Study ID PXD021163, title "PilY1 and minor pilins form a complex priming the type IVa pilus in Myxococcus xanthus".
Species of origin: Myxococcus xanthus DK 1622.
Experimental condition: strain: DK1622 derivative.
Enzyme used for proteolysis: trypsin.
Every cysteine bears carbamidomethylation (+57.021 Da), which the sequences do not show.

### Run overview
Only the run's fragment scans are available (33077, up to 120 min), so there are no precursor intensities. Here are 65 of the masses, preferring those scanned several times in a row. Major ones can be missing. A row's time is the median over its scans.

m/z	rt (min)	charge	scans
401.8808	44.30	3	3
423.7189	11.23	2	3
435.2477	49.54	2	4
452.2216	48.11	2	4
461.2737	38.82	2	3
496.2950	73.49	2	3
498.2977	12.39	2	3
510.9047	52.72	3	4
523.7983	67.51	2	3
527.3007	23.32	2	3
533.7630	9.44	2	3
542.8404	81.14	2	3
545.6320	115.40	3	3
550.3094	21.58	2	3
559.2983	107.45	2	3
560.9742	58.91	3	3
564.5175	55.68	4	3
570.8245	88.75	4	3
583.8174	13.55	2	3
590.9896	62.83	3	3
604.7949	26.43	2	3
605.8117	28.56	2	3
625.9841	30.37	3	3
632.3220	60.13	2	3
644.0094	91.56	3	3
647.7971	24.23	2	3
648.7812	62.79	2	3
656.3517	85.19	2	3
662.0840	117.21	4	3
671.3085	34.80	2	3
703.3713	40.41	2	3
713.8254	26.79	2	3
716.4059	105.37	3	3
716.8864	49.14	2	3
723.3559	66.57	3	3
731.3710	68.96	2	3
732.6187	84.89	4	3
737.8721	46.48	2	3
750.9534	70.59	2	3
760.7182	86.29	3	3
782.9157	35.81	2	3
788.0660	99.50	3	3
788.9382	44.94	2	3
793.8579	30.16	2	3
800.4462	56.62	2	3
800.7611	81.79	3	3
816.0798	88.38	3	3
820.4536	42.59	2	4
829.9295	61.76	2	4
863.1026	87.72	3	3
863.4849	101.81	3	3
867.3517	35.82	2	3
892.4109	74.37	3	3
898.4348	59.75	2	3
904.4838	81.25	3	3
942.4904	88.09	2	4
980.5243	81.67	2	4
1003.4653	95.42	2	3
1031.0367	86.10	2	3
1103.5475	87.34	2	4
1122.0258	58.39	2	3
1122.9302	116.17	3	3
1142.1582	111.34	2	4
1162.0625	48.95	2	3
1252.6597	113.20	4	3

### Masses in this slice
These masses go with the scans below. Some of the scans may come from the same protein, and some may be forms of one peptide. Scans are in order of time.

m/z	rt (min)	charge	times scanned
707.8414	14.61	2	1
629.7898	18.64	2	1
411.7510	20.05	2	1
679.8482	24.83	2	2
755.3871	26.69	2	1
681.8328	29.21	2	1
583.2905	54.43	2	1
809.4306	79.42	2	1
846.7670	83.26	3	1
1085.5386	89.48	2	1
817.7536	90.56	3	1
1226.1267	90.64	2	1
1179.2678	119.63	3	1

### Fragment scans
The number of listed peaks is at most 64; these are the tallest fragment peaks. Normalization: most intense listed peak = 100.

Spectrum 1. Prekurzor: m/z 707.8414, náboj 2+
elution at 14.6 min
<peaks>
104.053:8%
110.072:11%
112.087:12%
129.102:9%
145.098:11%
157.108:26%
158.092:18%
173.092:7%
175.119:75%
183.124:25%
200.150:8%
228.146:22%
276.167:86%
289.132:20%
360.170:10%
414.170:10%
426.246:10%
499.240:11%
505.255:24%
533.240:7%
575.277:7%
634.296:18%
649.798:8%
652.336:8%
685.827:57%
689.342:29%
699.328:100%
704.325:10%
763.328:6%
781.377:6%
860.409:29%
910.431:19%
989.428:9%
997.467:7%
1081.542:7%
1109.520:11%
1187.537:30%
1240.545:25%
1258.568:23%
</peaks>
Peak identities: [(175.119, "y1 +R"), (505.255, "y4 +QAM"), (634.296, "y5 +E"), (763.328, "y6 +E"), (989.428, "y8 +PE"), (1187.537, "y10 +PT"), (1258.568, "y11 +A"), (228.146, "b2 +RA"), (426.246, "b4 +PT"), (652.336, "b6 +PE"), (781.377, "b7 +E"), (910.431, "b8 +E"), (1109.520, "b10 +QA"), (1240.545, "b11 +M"), (157.108, "y1-18"), (158.092, "y1-17"), (289.132, "y2-17"), (360.170, "y3-17"), (200.150, "a2"), (699.328, "prec-17^2+"), (104.053, "immonium M"), (112.087, "immonium R-17")]
Possible sequences:
* RAPTPEEEQAMR 0.99
Source protein: Bifunctional purine biosynthesis protein PurH (purH, Q1D898)

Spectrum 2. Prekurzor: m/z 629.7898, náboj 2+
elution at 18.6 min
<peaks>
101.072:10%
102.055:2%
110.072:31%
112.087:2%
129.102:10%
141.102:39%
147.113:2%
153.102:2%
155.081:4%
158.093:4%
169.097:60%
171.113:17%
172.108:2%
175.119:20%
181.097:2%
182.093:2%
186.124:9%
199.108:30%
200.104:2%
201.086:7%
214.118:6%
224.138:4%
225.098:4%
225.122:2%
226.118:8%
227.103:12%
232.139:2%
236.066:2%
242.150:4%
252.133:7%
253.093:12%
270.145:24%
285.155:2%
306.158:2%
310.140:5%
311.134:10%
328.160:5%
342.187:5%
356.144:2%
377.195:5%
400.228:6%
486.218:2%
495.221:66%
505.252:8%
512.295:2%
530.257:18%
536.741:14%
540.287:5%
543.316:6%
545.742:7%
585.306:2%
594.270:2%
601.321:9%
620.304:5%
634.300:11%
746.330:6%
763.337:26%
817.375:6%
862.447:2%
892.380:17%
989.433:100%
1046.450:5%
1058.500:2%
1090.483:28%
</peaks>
Relative to scan 1, this peptide measures about 156.10 Da lighter. Recurring here: that scan's y1, y4, y5, y6 and y8. Moved by the same mass: that scan's b4 to 270.145 (b3 here).
Peak identities: [(175.119, "y1 +R"), (306.158, "y2 +M"), (377.195, "y3 +A"), (505.252, "y4 +Q"), (634.300, "y5 +E"), (763.337, "y6 +E"), (892.380, "y7 +E"), (989.433, "y8 +P"), (495.221, "y8^2+"), (1090.483, "y9 +T"), (545.742, "y9^2+"), (594.270, "y10^2+ +P"), (169.097, "b2 +AP"), (270.145, "b3 +T"), (158.093, "y1-17"), (486.218, "y8-18^2+"), (536.741, "y9-18^2+"), (252.133, "b3-18"), (141.102, "a2"), (242.150, "a3"), (171.113, "int PT-28"), (172.108, "int QA-28"), (181.097, "int PT-18"), (199.108, "int PT"), (200.104, "int QA"), (227.103, "int PE"), (356.144, "int PEE"), (101.072, "immonium Q"), (102.055, "immonium E"), (112.087, "immonium R-17")]
Possible sequences:
* APTPEEEQAMR 0.99
Source protein: Bifunctional purine biosynthesis protein PurH (purH, Q1D898)

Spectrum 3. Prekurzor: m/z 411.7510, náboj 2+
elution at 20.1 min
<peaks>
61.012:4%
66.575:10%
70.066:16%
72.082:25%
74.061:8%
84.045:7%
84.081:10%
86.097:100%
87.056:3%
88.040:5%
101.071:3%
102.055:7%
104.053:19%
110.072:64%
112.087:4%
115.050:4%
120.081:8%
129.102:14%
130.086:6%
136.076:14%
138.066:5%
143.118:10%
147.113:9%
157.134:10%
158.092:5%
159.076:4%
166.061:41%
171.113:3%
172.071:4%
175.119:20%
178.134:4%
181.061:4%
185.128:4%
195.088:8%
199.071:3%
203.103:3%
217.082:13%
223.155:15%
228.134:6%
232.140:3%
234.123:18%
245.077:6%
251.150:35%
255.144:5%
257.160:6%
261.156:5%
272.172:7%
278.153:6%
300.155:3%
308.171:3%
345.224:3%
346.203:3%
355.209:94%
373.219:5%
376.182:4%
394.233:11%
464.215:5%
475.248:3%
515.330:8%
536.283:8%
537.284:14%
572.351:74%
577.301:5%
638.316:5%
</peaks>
Peak identities: [(175.119, "y1 +R"), (232.140, "y2 +G"), (345.224, "y3 +L"), (515.330, "y5 +GI"), (572.351, "y6 +G"), (355.209, "y7^2+ +H"), (251.150, "b2 +IH"), (308.171, "b3 +G"), (158.092, "y1-17"), (223.155, "a2"), (87.056, "int GG-28"), (115.050, "int GG"), (143.118, "int GI-28"), (171.113, "int GI"), (195.088, "int HG"), (228.134, "int GGI"), (86.097, "immonium L/I"), (110.072, "immonium H"), (112.087, "immonium R-17")]
Possible sequences:
* IHGGILGR 0.95
Source protein: Bifunctional purine biosynthesis protein PurH (purH, Q1D898)

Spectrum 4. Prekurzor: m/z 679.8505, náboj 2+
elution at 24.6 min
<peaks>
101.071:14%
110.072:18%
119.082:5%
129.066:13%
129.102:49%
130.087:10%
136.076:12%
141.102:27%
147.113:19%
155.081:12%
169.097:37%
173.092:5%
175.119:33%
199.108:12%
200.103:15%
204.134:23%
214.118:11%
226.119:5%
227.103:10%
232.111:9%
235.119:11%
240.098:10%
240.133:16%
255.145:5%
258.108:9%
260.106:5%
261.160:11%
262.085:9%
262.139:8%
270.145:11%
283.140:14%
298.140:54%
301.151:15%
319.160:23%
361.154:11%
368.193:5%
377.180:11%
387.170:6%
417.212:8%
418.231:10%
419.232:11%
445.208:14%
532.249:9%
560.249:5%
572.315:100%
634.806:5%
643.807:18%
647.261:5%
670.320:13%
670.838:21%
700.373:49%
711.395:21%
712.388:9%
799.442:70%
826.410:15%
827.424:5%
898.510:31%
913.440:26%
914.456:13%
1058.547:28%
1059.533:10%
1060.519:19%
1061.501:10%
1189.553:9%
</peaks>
Peak identities: [(175.119, "y1 +R"), (572.315, "y6"), (700.373, "y7 +Q"), (799.442, "y8 +V"), (898.510, "y9 +V"), (1058.547, "y10 +C"), (129.066, "b2 +AG"), (200.103, "b3 +A"), (301.151, "b4 +T"), (560.249, "b6 +CV"), (283.140, "b4-18"), (101.071, "a2"), (670.838, "prec-18^2+"), (361.154, "int TCV")]
Possible sequences:
* AGATCVVQPGGSVR 0.90
Source protein: Bifunctional purine biosynthesis protein PurH (purH, Q1D898)

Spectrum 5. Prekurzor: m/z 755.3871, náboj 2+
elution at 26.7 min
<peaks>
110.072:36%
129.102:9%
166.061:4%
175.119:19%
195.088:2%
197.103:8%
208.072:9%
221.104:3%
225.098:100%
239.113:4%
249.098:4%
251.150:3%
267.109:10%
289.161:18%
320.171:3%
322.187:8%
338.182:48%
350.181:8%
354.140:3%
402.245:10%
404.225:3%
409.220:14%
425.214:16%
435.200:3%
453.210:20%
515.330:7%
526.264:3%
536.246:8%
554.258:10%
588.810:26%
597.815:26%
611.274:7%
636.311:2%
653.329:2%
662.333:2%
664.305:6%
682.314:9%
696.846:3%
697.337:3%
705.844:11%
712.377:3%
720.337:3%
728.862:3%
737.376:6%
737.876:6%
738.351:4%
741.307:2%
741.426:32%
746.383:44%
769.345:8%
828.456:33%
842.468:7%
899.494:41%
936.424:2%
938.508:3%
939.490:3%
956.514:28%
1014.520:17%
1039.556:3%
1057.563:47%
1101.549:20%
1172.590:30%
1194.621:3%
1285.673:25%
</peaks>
Peak identities: [(175.119, "y1 +R"), (289.161, "y3 +GG"), (402.245, "y4 +L"), (515.330, "y5 +I"), (741.426, "y7 +PE"), (828.456, "y8 +S"), (956.514, "y9 +Q"), (1057.563, "y10 +T"), (1194.621, "y11 +H"), (597.815, "y11^2+"), (662.333, "y12^2+ +E"), (705.844, "y13^2+ +S"), (453.210, "b4"), (554.258, "b5 +T"), (682.314, "b6 +Q"), (769.345, "b7 +S"), (938.508, "y9-18"), (939.490, "y9-17"), (1039.556, "y10-18"), (588.810, "y11-18^2+"), (653.329, "y12-18^2+"), (696.846, "y13-18^2+"), (697.337, "y13-17^2+"), (435.200, "b4-18"), (536.246, "b5-18"), (664.305, "b6-18"), (425.214, "a4"), (526.264, "a5"), (746.383, "prec-18^2+"), (221.104, "int HT-18"), (239.113, "int HT"), (249.098, "int EH-18"), (267.109, "int EH"), (354.140, "int SEH"), (110.072, "immonium H")]
Possible sequences:
* VSEHTQSPEILGGR 0.99
Source protein: Bifunctional purine biosynthesis protein PurH (purH, Q1D898)

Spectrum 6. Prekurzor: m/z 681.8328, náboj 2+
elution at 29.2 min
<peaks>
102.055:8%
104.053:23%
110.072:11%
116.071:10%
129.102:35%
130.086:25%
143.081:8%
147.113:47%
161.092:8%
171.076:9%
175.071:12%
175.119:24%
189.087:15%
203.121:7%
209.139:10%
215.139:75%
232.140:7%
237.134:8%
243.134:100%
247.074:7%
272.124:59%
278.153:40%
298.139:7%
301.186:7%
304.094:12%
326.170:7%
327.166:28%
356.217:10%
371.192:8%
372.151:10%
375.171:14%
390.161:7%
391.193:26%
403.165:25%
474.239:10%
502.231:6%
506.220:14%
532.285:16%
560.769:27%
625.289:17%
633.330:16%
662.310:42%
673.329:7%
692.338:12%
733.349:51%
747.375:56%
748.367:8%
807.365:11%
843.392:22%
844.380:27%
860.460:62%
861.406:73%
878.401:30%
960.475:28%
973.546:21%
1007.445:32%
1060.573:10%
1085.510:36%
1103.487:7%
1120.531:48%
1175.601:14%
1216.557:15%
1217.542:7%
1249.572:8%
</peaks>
Peak identities: [(147.113, "y1 +K"), (278.153, "y2 +M"), (692.338, "y5 +REE"), (807.365, "y6 +D"), (878.401, "y7 +A"), (1007.445, "y8 +E"), (1120.531, "y9 +L"), (560.769, "y9^2+"), (1249.572, "y10 +E"), (625.289, "y10^2+"), (243.134, "b2 +LE"), (356.217, "b3 +L"), (1085.510, "b9"), (1216.557, "b10 +M"), (129.102, "y1-18"), (130.086, "y1-17"), (215.139, "a2"), (102.055, "immonium E"), (104.053, "immonium M")]
Possible sequences:
* LELEADREEMK 0.99
Source protein: Bifunctional purine biosynthesis protein PurH (purH, Q1D898)
Probably mixed in: VGDMVQAGVDSER (2+, m/z 681.82): y1 175.119, b3 272.124, y3 391.193, b4 403.165, b5 502.231, y4 506.220, y6 662.310, y7 733.349, y8 861.406, y9 960.475

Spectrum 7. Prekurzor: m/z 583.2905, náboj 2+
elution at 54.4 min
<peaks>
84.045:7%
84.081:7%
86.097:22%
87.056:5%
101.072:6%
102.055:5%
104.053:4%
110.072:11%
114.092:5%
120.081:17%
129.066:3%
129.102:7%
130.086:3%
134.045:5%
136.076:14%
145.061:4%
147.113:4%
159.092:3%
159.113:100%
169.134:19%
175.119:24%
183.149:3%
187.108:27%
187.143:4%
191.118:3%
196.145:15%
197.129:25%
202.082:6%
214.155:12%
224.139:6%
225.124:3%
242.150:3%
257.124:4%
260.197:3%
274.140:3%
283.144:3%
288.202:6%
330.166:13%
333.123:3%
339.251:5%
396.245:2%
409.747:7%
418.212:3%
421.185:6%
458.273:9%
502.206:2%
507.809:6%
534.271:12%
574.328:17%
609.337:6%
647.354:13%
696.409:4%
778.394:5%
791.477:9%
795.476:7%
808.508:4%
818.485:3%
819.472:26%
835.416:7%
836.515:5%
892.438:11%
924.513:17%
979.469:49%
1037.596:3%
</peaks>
Peak identities: [(175.119, "y1 +R"), (421.185, "y3 +MD"), (534.271, "y4 +L"), (647.354, "y5 +L"), (778.394, "y6 +M"), (835.416, "y7 +G"), (418.212, "y7^2+"), (892.438, "y8 +G"), (979.469, "y9 +S"), (187.108, "b2 +SV"), (274.140, "b3 +S"), (159.113, "a2"), (145.061, "int SG"), (202.082, "int SGG"), (333.123, "int SGGM"), (86.097, "immonium L/I"), (104.053, "immonium M")]
Possible sequences:
* SVSGGMLLMDR 0.99
Source protein: Bifunctional purine biosynthesis protein PurH (purH, Q1D898)

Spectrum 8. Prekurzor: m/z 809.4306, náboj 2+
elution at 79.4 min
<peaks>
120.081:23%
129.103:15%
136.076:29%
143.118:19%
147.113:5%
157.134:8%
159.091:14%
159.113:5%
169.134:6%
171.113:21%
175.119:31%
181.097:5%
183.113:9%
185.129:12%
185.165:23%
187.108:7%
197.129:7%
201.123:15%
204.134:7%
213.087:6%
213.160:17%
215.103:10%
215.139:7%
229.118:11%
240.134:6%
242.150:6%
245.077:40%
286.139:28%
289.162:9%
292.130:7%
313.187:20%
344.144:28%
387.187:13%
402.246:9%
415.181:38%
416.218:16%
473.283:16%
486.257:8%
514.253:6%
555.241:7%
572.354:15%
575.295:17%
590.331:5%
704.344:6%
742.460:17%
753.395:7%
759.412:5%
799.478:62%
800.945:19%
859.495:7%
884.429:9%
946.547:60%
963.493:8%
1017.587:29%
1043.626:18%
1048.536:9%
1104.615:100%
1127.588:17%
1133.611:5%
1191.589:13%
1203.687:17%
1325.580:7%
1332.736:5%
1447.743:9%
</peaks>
Peak identities: [(175.119, "y1 +R"), (289.162, "y2 +N"), (402.246, "y3 +L"), (473.283, "y4 +A"), (572.354, "y5 +V"), (742.460, "y7 +GI"), (799.478, "y8 +G"), (946.547, "y9 +F"), (1017.587, "y10 +A"), (1104.615, "y11 +S"), (1203.687, "y12 +V"), (1332.736, "y13 +E"), (1447.743, "y14 +D"), (171.113, "b2 +AV"), (286.139, "b3 +D"), (415.181, "b4 +E"), (514.253, "b5 +V"), (143.118, "a2"), (387.187, "a4"), (486.257, "a5"), (157.134, "int AL-28"), (159.113, "int VS-28"), (185.129, "int AL"), (185.165, "int IV-28"), (187.108, "int VS"), (201.123, "int EV-28"), (213.160, "int IV"), (215.103, "int VD"), (229.118, "int EV"), (245.077, "int DE"), (344.144, "int VDE"), (120.081, "immonium F")]
Possible sequences:
* AVDEVSAFGGIVALNR 0.99
Source protein: Bifunctional purine biosynthesis protein PurH (purH, Q1D898)

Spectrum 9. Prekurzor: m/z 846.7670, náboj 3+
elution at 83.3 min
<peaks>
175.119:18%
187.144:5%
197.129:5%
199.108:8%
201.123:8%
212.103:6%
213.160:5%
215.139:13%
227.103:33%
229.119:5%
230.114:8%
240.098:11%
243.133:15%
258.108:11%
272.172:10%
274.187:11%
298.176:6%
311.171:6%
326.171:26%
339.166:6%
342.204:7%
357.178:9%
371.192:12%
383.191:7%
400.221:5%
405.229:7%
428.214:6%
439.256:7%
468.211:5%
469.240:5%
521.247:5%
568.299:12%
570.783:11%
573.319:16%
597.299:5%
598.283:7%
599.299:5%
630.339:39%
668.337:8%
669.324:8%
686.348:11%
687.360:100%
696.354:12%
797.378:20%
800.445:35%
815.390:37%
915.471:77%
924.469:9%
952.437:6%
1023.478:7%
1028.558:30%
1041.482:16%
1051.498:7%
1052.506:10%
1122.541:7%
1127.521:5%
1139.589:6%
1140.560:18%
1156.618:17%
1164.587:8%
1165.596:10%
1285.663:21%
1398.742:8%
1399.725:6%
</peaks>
Peak identities: [(175.119, "y1 +R"), (274.187, "y2 +V"), (405.229, "y3 +M"), (573.319, "y5 +PA"), (630.339, "y6 +G"), (687.360, "y7 +G"), (800.445, "y8 +I"), (915.471, "y9 +D"), (1028.558, "y10 +I"), (1156.618, "y11 +Q"), (1285.663, "y12 +E"), (1398.742, "y13 +I"), (230.114, "b2 +QT"), (400.221, "b4 +VA"), (686.348, "b8"), (815.390, "b9 +E"), (1041.482, "b11 +PE"), (1140.560, "b12 +V"), (1139.589, "y11-17"), (212.103, "b2-18"), (311.171, "b3-18"), (383.191, "b4-17"), (469.240, "b5-18"), (597.299, "b7-18"), (598.283, "b7-17"), (668.337, "b8-18"), (669.324, "b8-17"), (797.378, "b9-18"), (1023.478, "b11-18"), (1122.541, "b12-18"), (199.108, "int EP-28"), (201.123, "int TV"), (213.160, "int VI"), (215.139, "int IE-28"), (227.103, "int EP"), (229.119, "int EV"), (240.098, "int EQ-18"), (243.133, "int IE"), (258.108, "int EQ"), (326.171, "int PEV"), (342.204, "int EVI"), (357.178, "int QID"), (371.192, "int IEQ"), (439.256, "int PEVI"), (568.299, "int PEVIE"), (696.354, "int PEVIEQ")]
Possible sequences:
* QTVASGAAEPEVIEQIDIGGPAMVR 0.99
Source protein: Bifunctional purine biosynthesis protein PurH (purH, Q1D898)

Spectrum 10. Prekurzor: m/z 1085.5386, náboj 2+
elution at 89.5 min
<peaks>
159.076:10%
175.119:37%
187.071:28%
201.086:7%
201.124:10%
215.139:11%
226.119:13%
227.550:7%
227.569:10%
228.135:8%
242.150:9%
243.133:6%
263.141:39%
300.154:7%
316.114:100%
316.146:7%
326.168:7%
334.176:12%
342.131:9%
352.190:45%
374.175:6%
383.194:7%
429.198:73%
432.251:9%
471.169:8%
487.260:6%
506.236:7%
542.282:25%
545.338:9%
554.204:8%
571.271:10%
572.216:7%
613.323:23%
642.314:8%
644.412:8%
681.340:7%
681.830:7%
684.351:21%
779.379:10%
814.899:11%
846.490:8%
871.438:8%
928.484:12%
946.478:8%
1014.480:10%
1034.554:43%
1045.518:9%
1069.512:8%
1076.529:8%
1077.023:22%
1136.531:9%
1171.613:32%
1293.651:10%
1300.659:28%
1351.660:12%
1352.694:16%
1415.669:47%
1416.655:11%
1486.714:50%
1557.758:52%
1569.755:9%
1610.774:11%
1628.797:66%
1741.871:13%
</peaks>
Peak identities: [(175.119, "y1 +R"), (432.251, "y4 +TGV"), (545.338, "y5 +L"), (644.412, "y6 +V"), (846.490, "y8 +AM"), (1034.554, "y10 +GM"), (1171.613, "y11 +H"), (1300.659, "y12 +E"), (1415.669, "y13 +D"), (1486.714, "y14 +A"), (1557.758, "y15 +A"), (779.379, "y15^2+"), (1628.797, "y16 +A"), (814.899, "y16^2+"), (1741.871, "y17 +I"), (871.438, "y17^2+"), (187.071, "b2 +DA"), (316.114, "b3 +E"), (429.198, "b4 +L"), (542.282, "b5 +I"), (613.323, "b6 +A"), (684.351, "b7 +A"), (1136.531, "b11"), (642.314, "y12-17^2+"), (1610.774, "y16-18"), (159.076, "a2"), (1076.529, "prec-18^2+"), (1077.023, "prec-17^2+"), (201.086, "int AE"), (215.139, "int LT"), (243.133, "int EL")]
Possible sequences:
* DAELIAAADEHGMAMVLTGVR 0.99
Source protein: Bifunctional purine biosynthesis protein PurH (purH, Q1D898)

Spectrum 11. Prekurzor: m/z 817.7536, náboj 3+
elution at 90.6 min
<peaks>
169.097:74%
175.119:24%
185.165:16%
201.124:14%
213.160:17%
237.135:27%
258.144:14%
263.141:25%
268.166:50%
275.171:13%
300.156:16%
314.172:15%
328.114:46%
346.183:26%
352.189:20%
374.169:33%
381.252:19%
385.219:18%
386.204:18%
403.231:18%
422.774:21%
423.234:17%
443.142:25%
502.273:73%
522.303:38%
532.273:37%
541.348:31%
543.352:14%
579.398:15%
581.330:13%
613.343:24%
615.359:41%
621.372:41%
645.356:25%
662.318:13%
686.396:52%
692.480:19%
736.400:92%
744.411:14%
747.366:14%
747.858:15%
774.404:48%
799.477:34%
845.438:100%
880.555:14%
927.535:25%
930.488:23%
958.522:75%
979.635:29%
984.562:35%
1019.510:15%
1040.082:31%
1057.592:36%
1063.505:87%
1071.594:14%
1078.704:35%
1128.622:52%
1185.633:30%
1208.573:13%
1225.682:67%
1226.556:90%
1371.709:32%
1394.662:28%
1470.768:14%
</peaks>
Peak identities: [(275.171, "y2 +QK"), (403.231, "y3 +Q"), (532.273, "y4 +E"), (645.356, "y5 +L"), (774.404, "y6 +E"), (845.438, "y7 +A"), (958.522, "y8 +L"), (1057.592, "y9 +V"), (1128.622, "y10 +A"), (1225.682, "y11 +P"), (613.343, "y11^2+"), (237.135, "b2 +HV"), (423.234, "b4 +SV"), (522.303, "b5 +V"), (621.372, "b6 +V"), (736.400, "b7 +D"), (1063.505, "b10 +PDD"), (1226.556, "b11 +Y"), (662.318, "b12^2+ +P"), (1394.662, "b13 +A"), (747.366, "b14^2+ +V"), (258.144, "y2-17"), (385.219, "y3-18"), (386.204, "y3-17"), (1371.709, "y12-17"), (169.097, "int PA"), (185.165, "int VL-28"), (213.160, "int VL"), (268.166, "int PAV"), (314.172, "int VVD"), (328.114, "int DPD"), (381.252, "int PAVL"), (443.142, "int DPDD"), (581.330, "int PAVLAE")]
Possible sequences:
* HVSVVVDPDDYPAVLAELEQQK 0.99
Source protein: Bifunctional purine biosynthesis protein PurH (purH, Q1D898)
Probably mixed in: LRVPIISTVVGEGGSGGALAIGVGNR (3+, m/z 817.14): y1 175.119, y3 346.183, y5 502.273, b5 579.398, y6 615.359, y7 686.396, b6 692.480, y8 799.477, y10 927.535, b9 979.635, y11 984.562, y12 1071.594, b10 1078.704, y14 1185.633, y17 1470.768

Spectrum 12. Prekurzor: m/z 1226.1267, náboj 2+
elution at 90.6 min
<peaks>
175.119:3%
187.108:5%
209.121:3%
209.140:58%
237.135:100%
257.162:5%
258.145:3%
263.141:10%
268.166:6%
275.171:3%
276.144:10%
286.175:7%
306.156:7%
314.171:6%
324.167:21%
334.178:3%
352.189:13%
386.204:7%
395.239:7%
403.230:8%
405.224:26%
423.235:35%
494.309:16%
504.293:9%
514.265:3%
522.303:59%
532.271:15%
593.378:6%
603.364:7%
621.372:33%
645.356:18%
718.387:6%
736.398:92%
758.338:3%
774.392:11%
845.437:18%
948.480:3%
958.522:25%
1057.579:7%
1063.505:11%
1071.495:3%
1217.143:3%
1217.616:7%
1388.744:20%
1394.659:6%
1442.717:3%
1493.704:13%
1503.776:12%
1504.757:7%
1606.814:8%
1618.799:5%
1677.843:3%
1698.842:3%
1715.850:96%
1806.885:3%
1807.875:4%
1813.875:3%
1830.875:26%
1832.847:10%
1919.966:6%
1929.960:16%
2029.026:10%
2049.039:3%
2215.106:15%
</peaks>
Same neutral mass as scan 11, in a different charge state and at about the same time. The peaks in common include that scan's y2, y3, y4, y5, y6, y7, y8 and y9.
Peak identities: [(275.171, "y2 +QK"), (403.230, "y3 +Q"), (532.271, "y4 +E"), (645.356, "y5 +L"), (774.392, "y6 +E"), (845.437, "y7 +A"), (958.522, "y8 +L"), (1057.579, "y9 +V"), (1388.744, "y12 +YPA"), (1503.776, "y13 +D"), (1618.799, "y14 +D"), (1715.850, "y15 +P"), (1830.875, "y16 +D"), (1929.960, "y17 +V"), (2029.026, "y18 +V"), (2215.106, "y20 +SV"), (237.135, "b2 +HV"), (324.167, "b3 +S"), (423.235, "b4 +V"), (522.303, "b5 +V"), (621.372, "b6 +V"), (736.398, "b7 +D"), (948.480, "b9 +PD"), (1063.505, "b10 +D"), (1394.659, "b13 +YPA"), (1606.814, "b15 +VL"), (1677.843, "b16 +A"), (1806.885, "b17 +E"), (1919.966, "b18 +L"), (257.162, "y2-18"), (258.145, "y2-17"), (386.204, "y3-17"), (514.265, "y4-18"), (306.156, "b3-18"), (405.224, "b4-18"), (504.293, "b5-18"), (603.364, "b6-18"), (718.387, "b7-18"), (209.140, "a2"), (395.239, "a4"), (494.309, "a5"), (593.378, "a6"), (1217.616, "prec-17^2+"), (187.108, "int VS"), (268.166, "int PAV"), (286.175, "int VSV"), (314.171, "int VVD"), (1807.875, "b17 isotope")]
Possible sequences:
* HVSVVVDPDDYPAVLAELEQQK 0.99
Source protein: Bifunctional purine biosynthesis protein PurH (purH, Q1D898)

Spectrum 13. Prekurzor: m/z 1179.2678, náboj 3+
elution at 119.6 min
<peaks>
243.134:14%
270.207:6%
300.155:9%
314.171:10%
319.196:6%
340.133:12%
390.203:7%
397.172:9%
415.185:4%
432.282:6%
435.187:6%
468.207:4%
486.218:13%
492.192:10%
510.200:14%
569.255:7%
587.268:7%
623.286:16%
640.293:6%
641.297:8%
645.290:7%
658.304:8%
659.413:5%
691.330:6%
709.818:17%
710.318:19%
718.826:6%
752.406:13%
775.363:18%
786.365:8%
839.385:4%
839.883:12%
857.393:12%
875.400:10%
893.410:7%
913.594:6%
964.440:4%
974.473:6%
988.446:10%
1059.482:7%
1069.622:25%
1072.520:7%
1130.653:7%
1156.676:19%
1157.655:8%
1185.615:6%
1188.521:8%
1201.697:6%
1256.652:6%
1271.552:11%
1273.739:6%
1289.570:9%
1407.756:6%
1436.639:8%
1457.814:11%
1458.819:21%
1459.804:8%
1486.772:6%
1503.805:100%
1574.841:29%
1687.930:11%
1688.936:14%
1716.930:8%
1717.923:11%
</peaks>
Peak identities: [(319.196, "y3 +ATK"), (432.282, "y4 +L"), (659.413, "y6 +QV"), (1069.622, "y10"), (1503.805, "y14"), (752.406, "y14^2+"), (1574.841, "y15 +A"), (1687.930, "y16 +I"), (415.185, "b4"), (486.218, "b5 +A"), (587.268, "b6 +T"), (658.304, "b7 +A"), (786.365, "b8 +Q"), (857.393, "b9 +A"), (988.446, "b10 +M"), (1059.482, "b11 +A"), (1188.521, "b12 +E"), (1289.570, "b13 +T"), (1436.639, "b14 +F"), (1486.772, "y14-17"), (397.172, "b4-18"), (468.207, "b5-18"), (569.255, "b6-18"), (640.293, "b7-18"), (839.385, "b9-18"), (1271.552, "b13-18"), (243.134, "int LE"), (300.155, "int EAV"), (314.171, "int LEA"), (390.203, "int FLE"), (435.187, "int PSYS"), (1688.936, "y16 isotope")]
Possible sequences:
* EVDAATAQAMAETFLEAVIAPSYSPEALQVLATK 0.99
Source protein: Bifunctional purine biosynthesis protein PurH (purH, Q1D898)

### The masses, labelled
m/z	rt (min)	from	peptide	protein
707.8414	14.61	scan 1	RAPTPEEEQAMR	purH
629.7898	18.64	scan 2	APTPEEEQAMR	purH
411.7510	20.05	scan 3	IHGGILGR	purH
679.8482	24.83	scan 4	AGATCVVQPGGSVR	purH
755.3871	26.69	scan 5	VSEHTQSPEILGGR	purH
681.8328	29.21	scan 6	LELEADREEMK	purH
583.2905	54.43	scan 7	SVSGGMLLMDR	purH
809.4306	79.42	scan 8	AVDEVSAFGGIVALNR	purH
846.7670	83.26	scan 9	QTVASGAAEPEVIEQIDIGGPAMVR	purH
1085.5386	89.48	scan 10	DAELIAAADEHGMAMVLTGVR	purH
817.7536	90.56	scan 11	HVSVVVDPDDYPAVLAELEQQK	purH
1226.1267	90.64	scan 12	HVSVVVDPDDYPAVLAELEQQK	purH
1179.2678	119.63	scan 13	EVDAATAQAMAETFLEAVIAPSYSPEALQVLATK	purH

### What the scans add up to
- Scans 1, 2, 3, 4, 5, 6, 7, 8, 9, 10, 11, 12 and 13: 12 peptides of Bifunctional purine biosynthesis protein PurH (purH, Q1D898). These scans cover residues 47-60, 68-86, 105-129, 137-158, 294-343, 370-380, 395-406 and 476-510 of its 514 residues.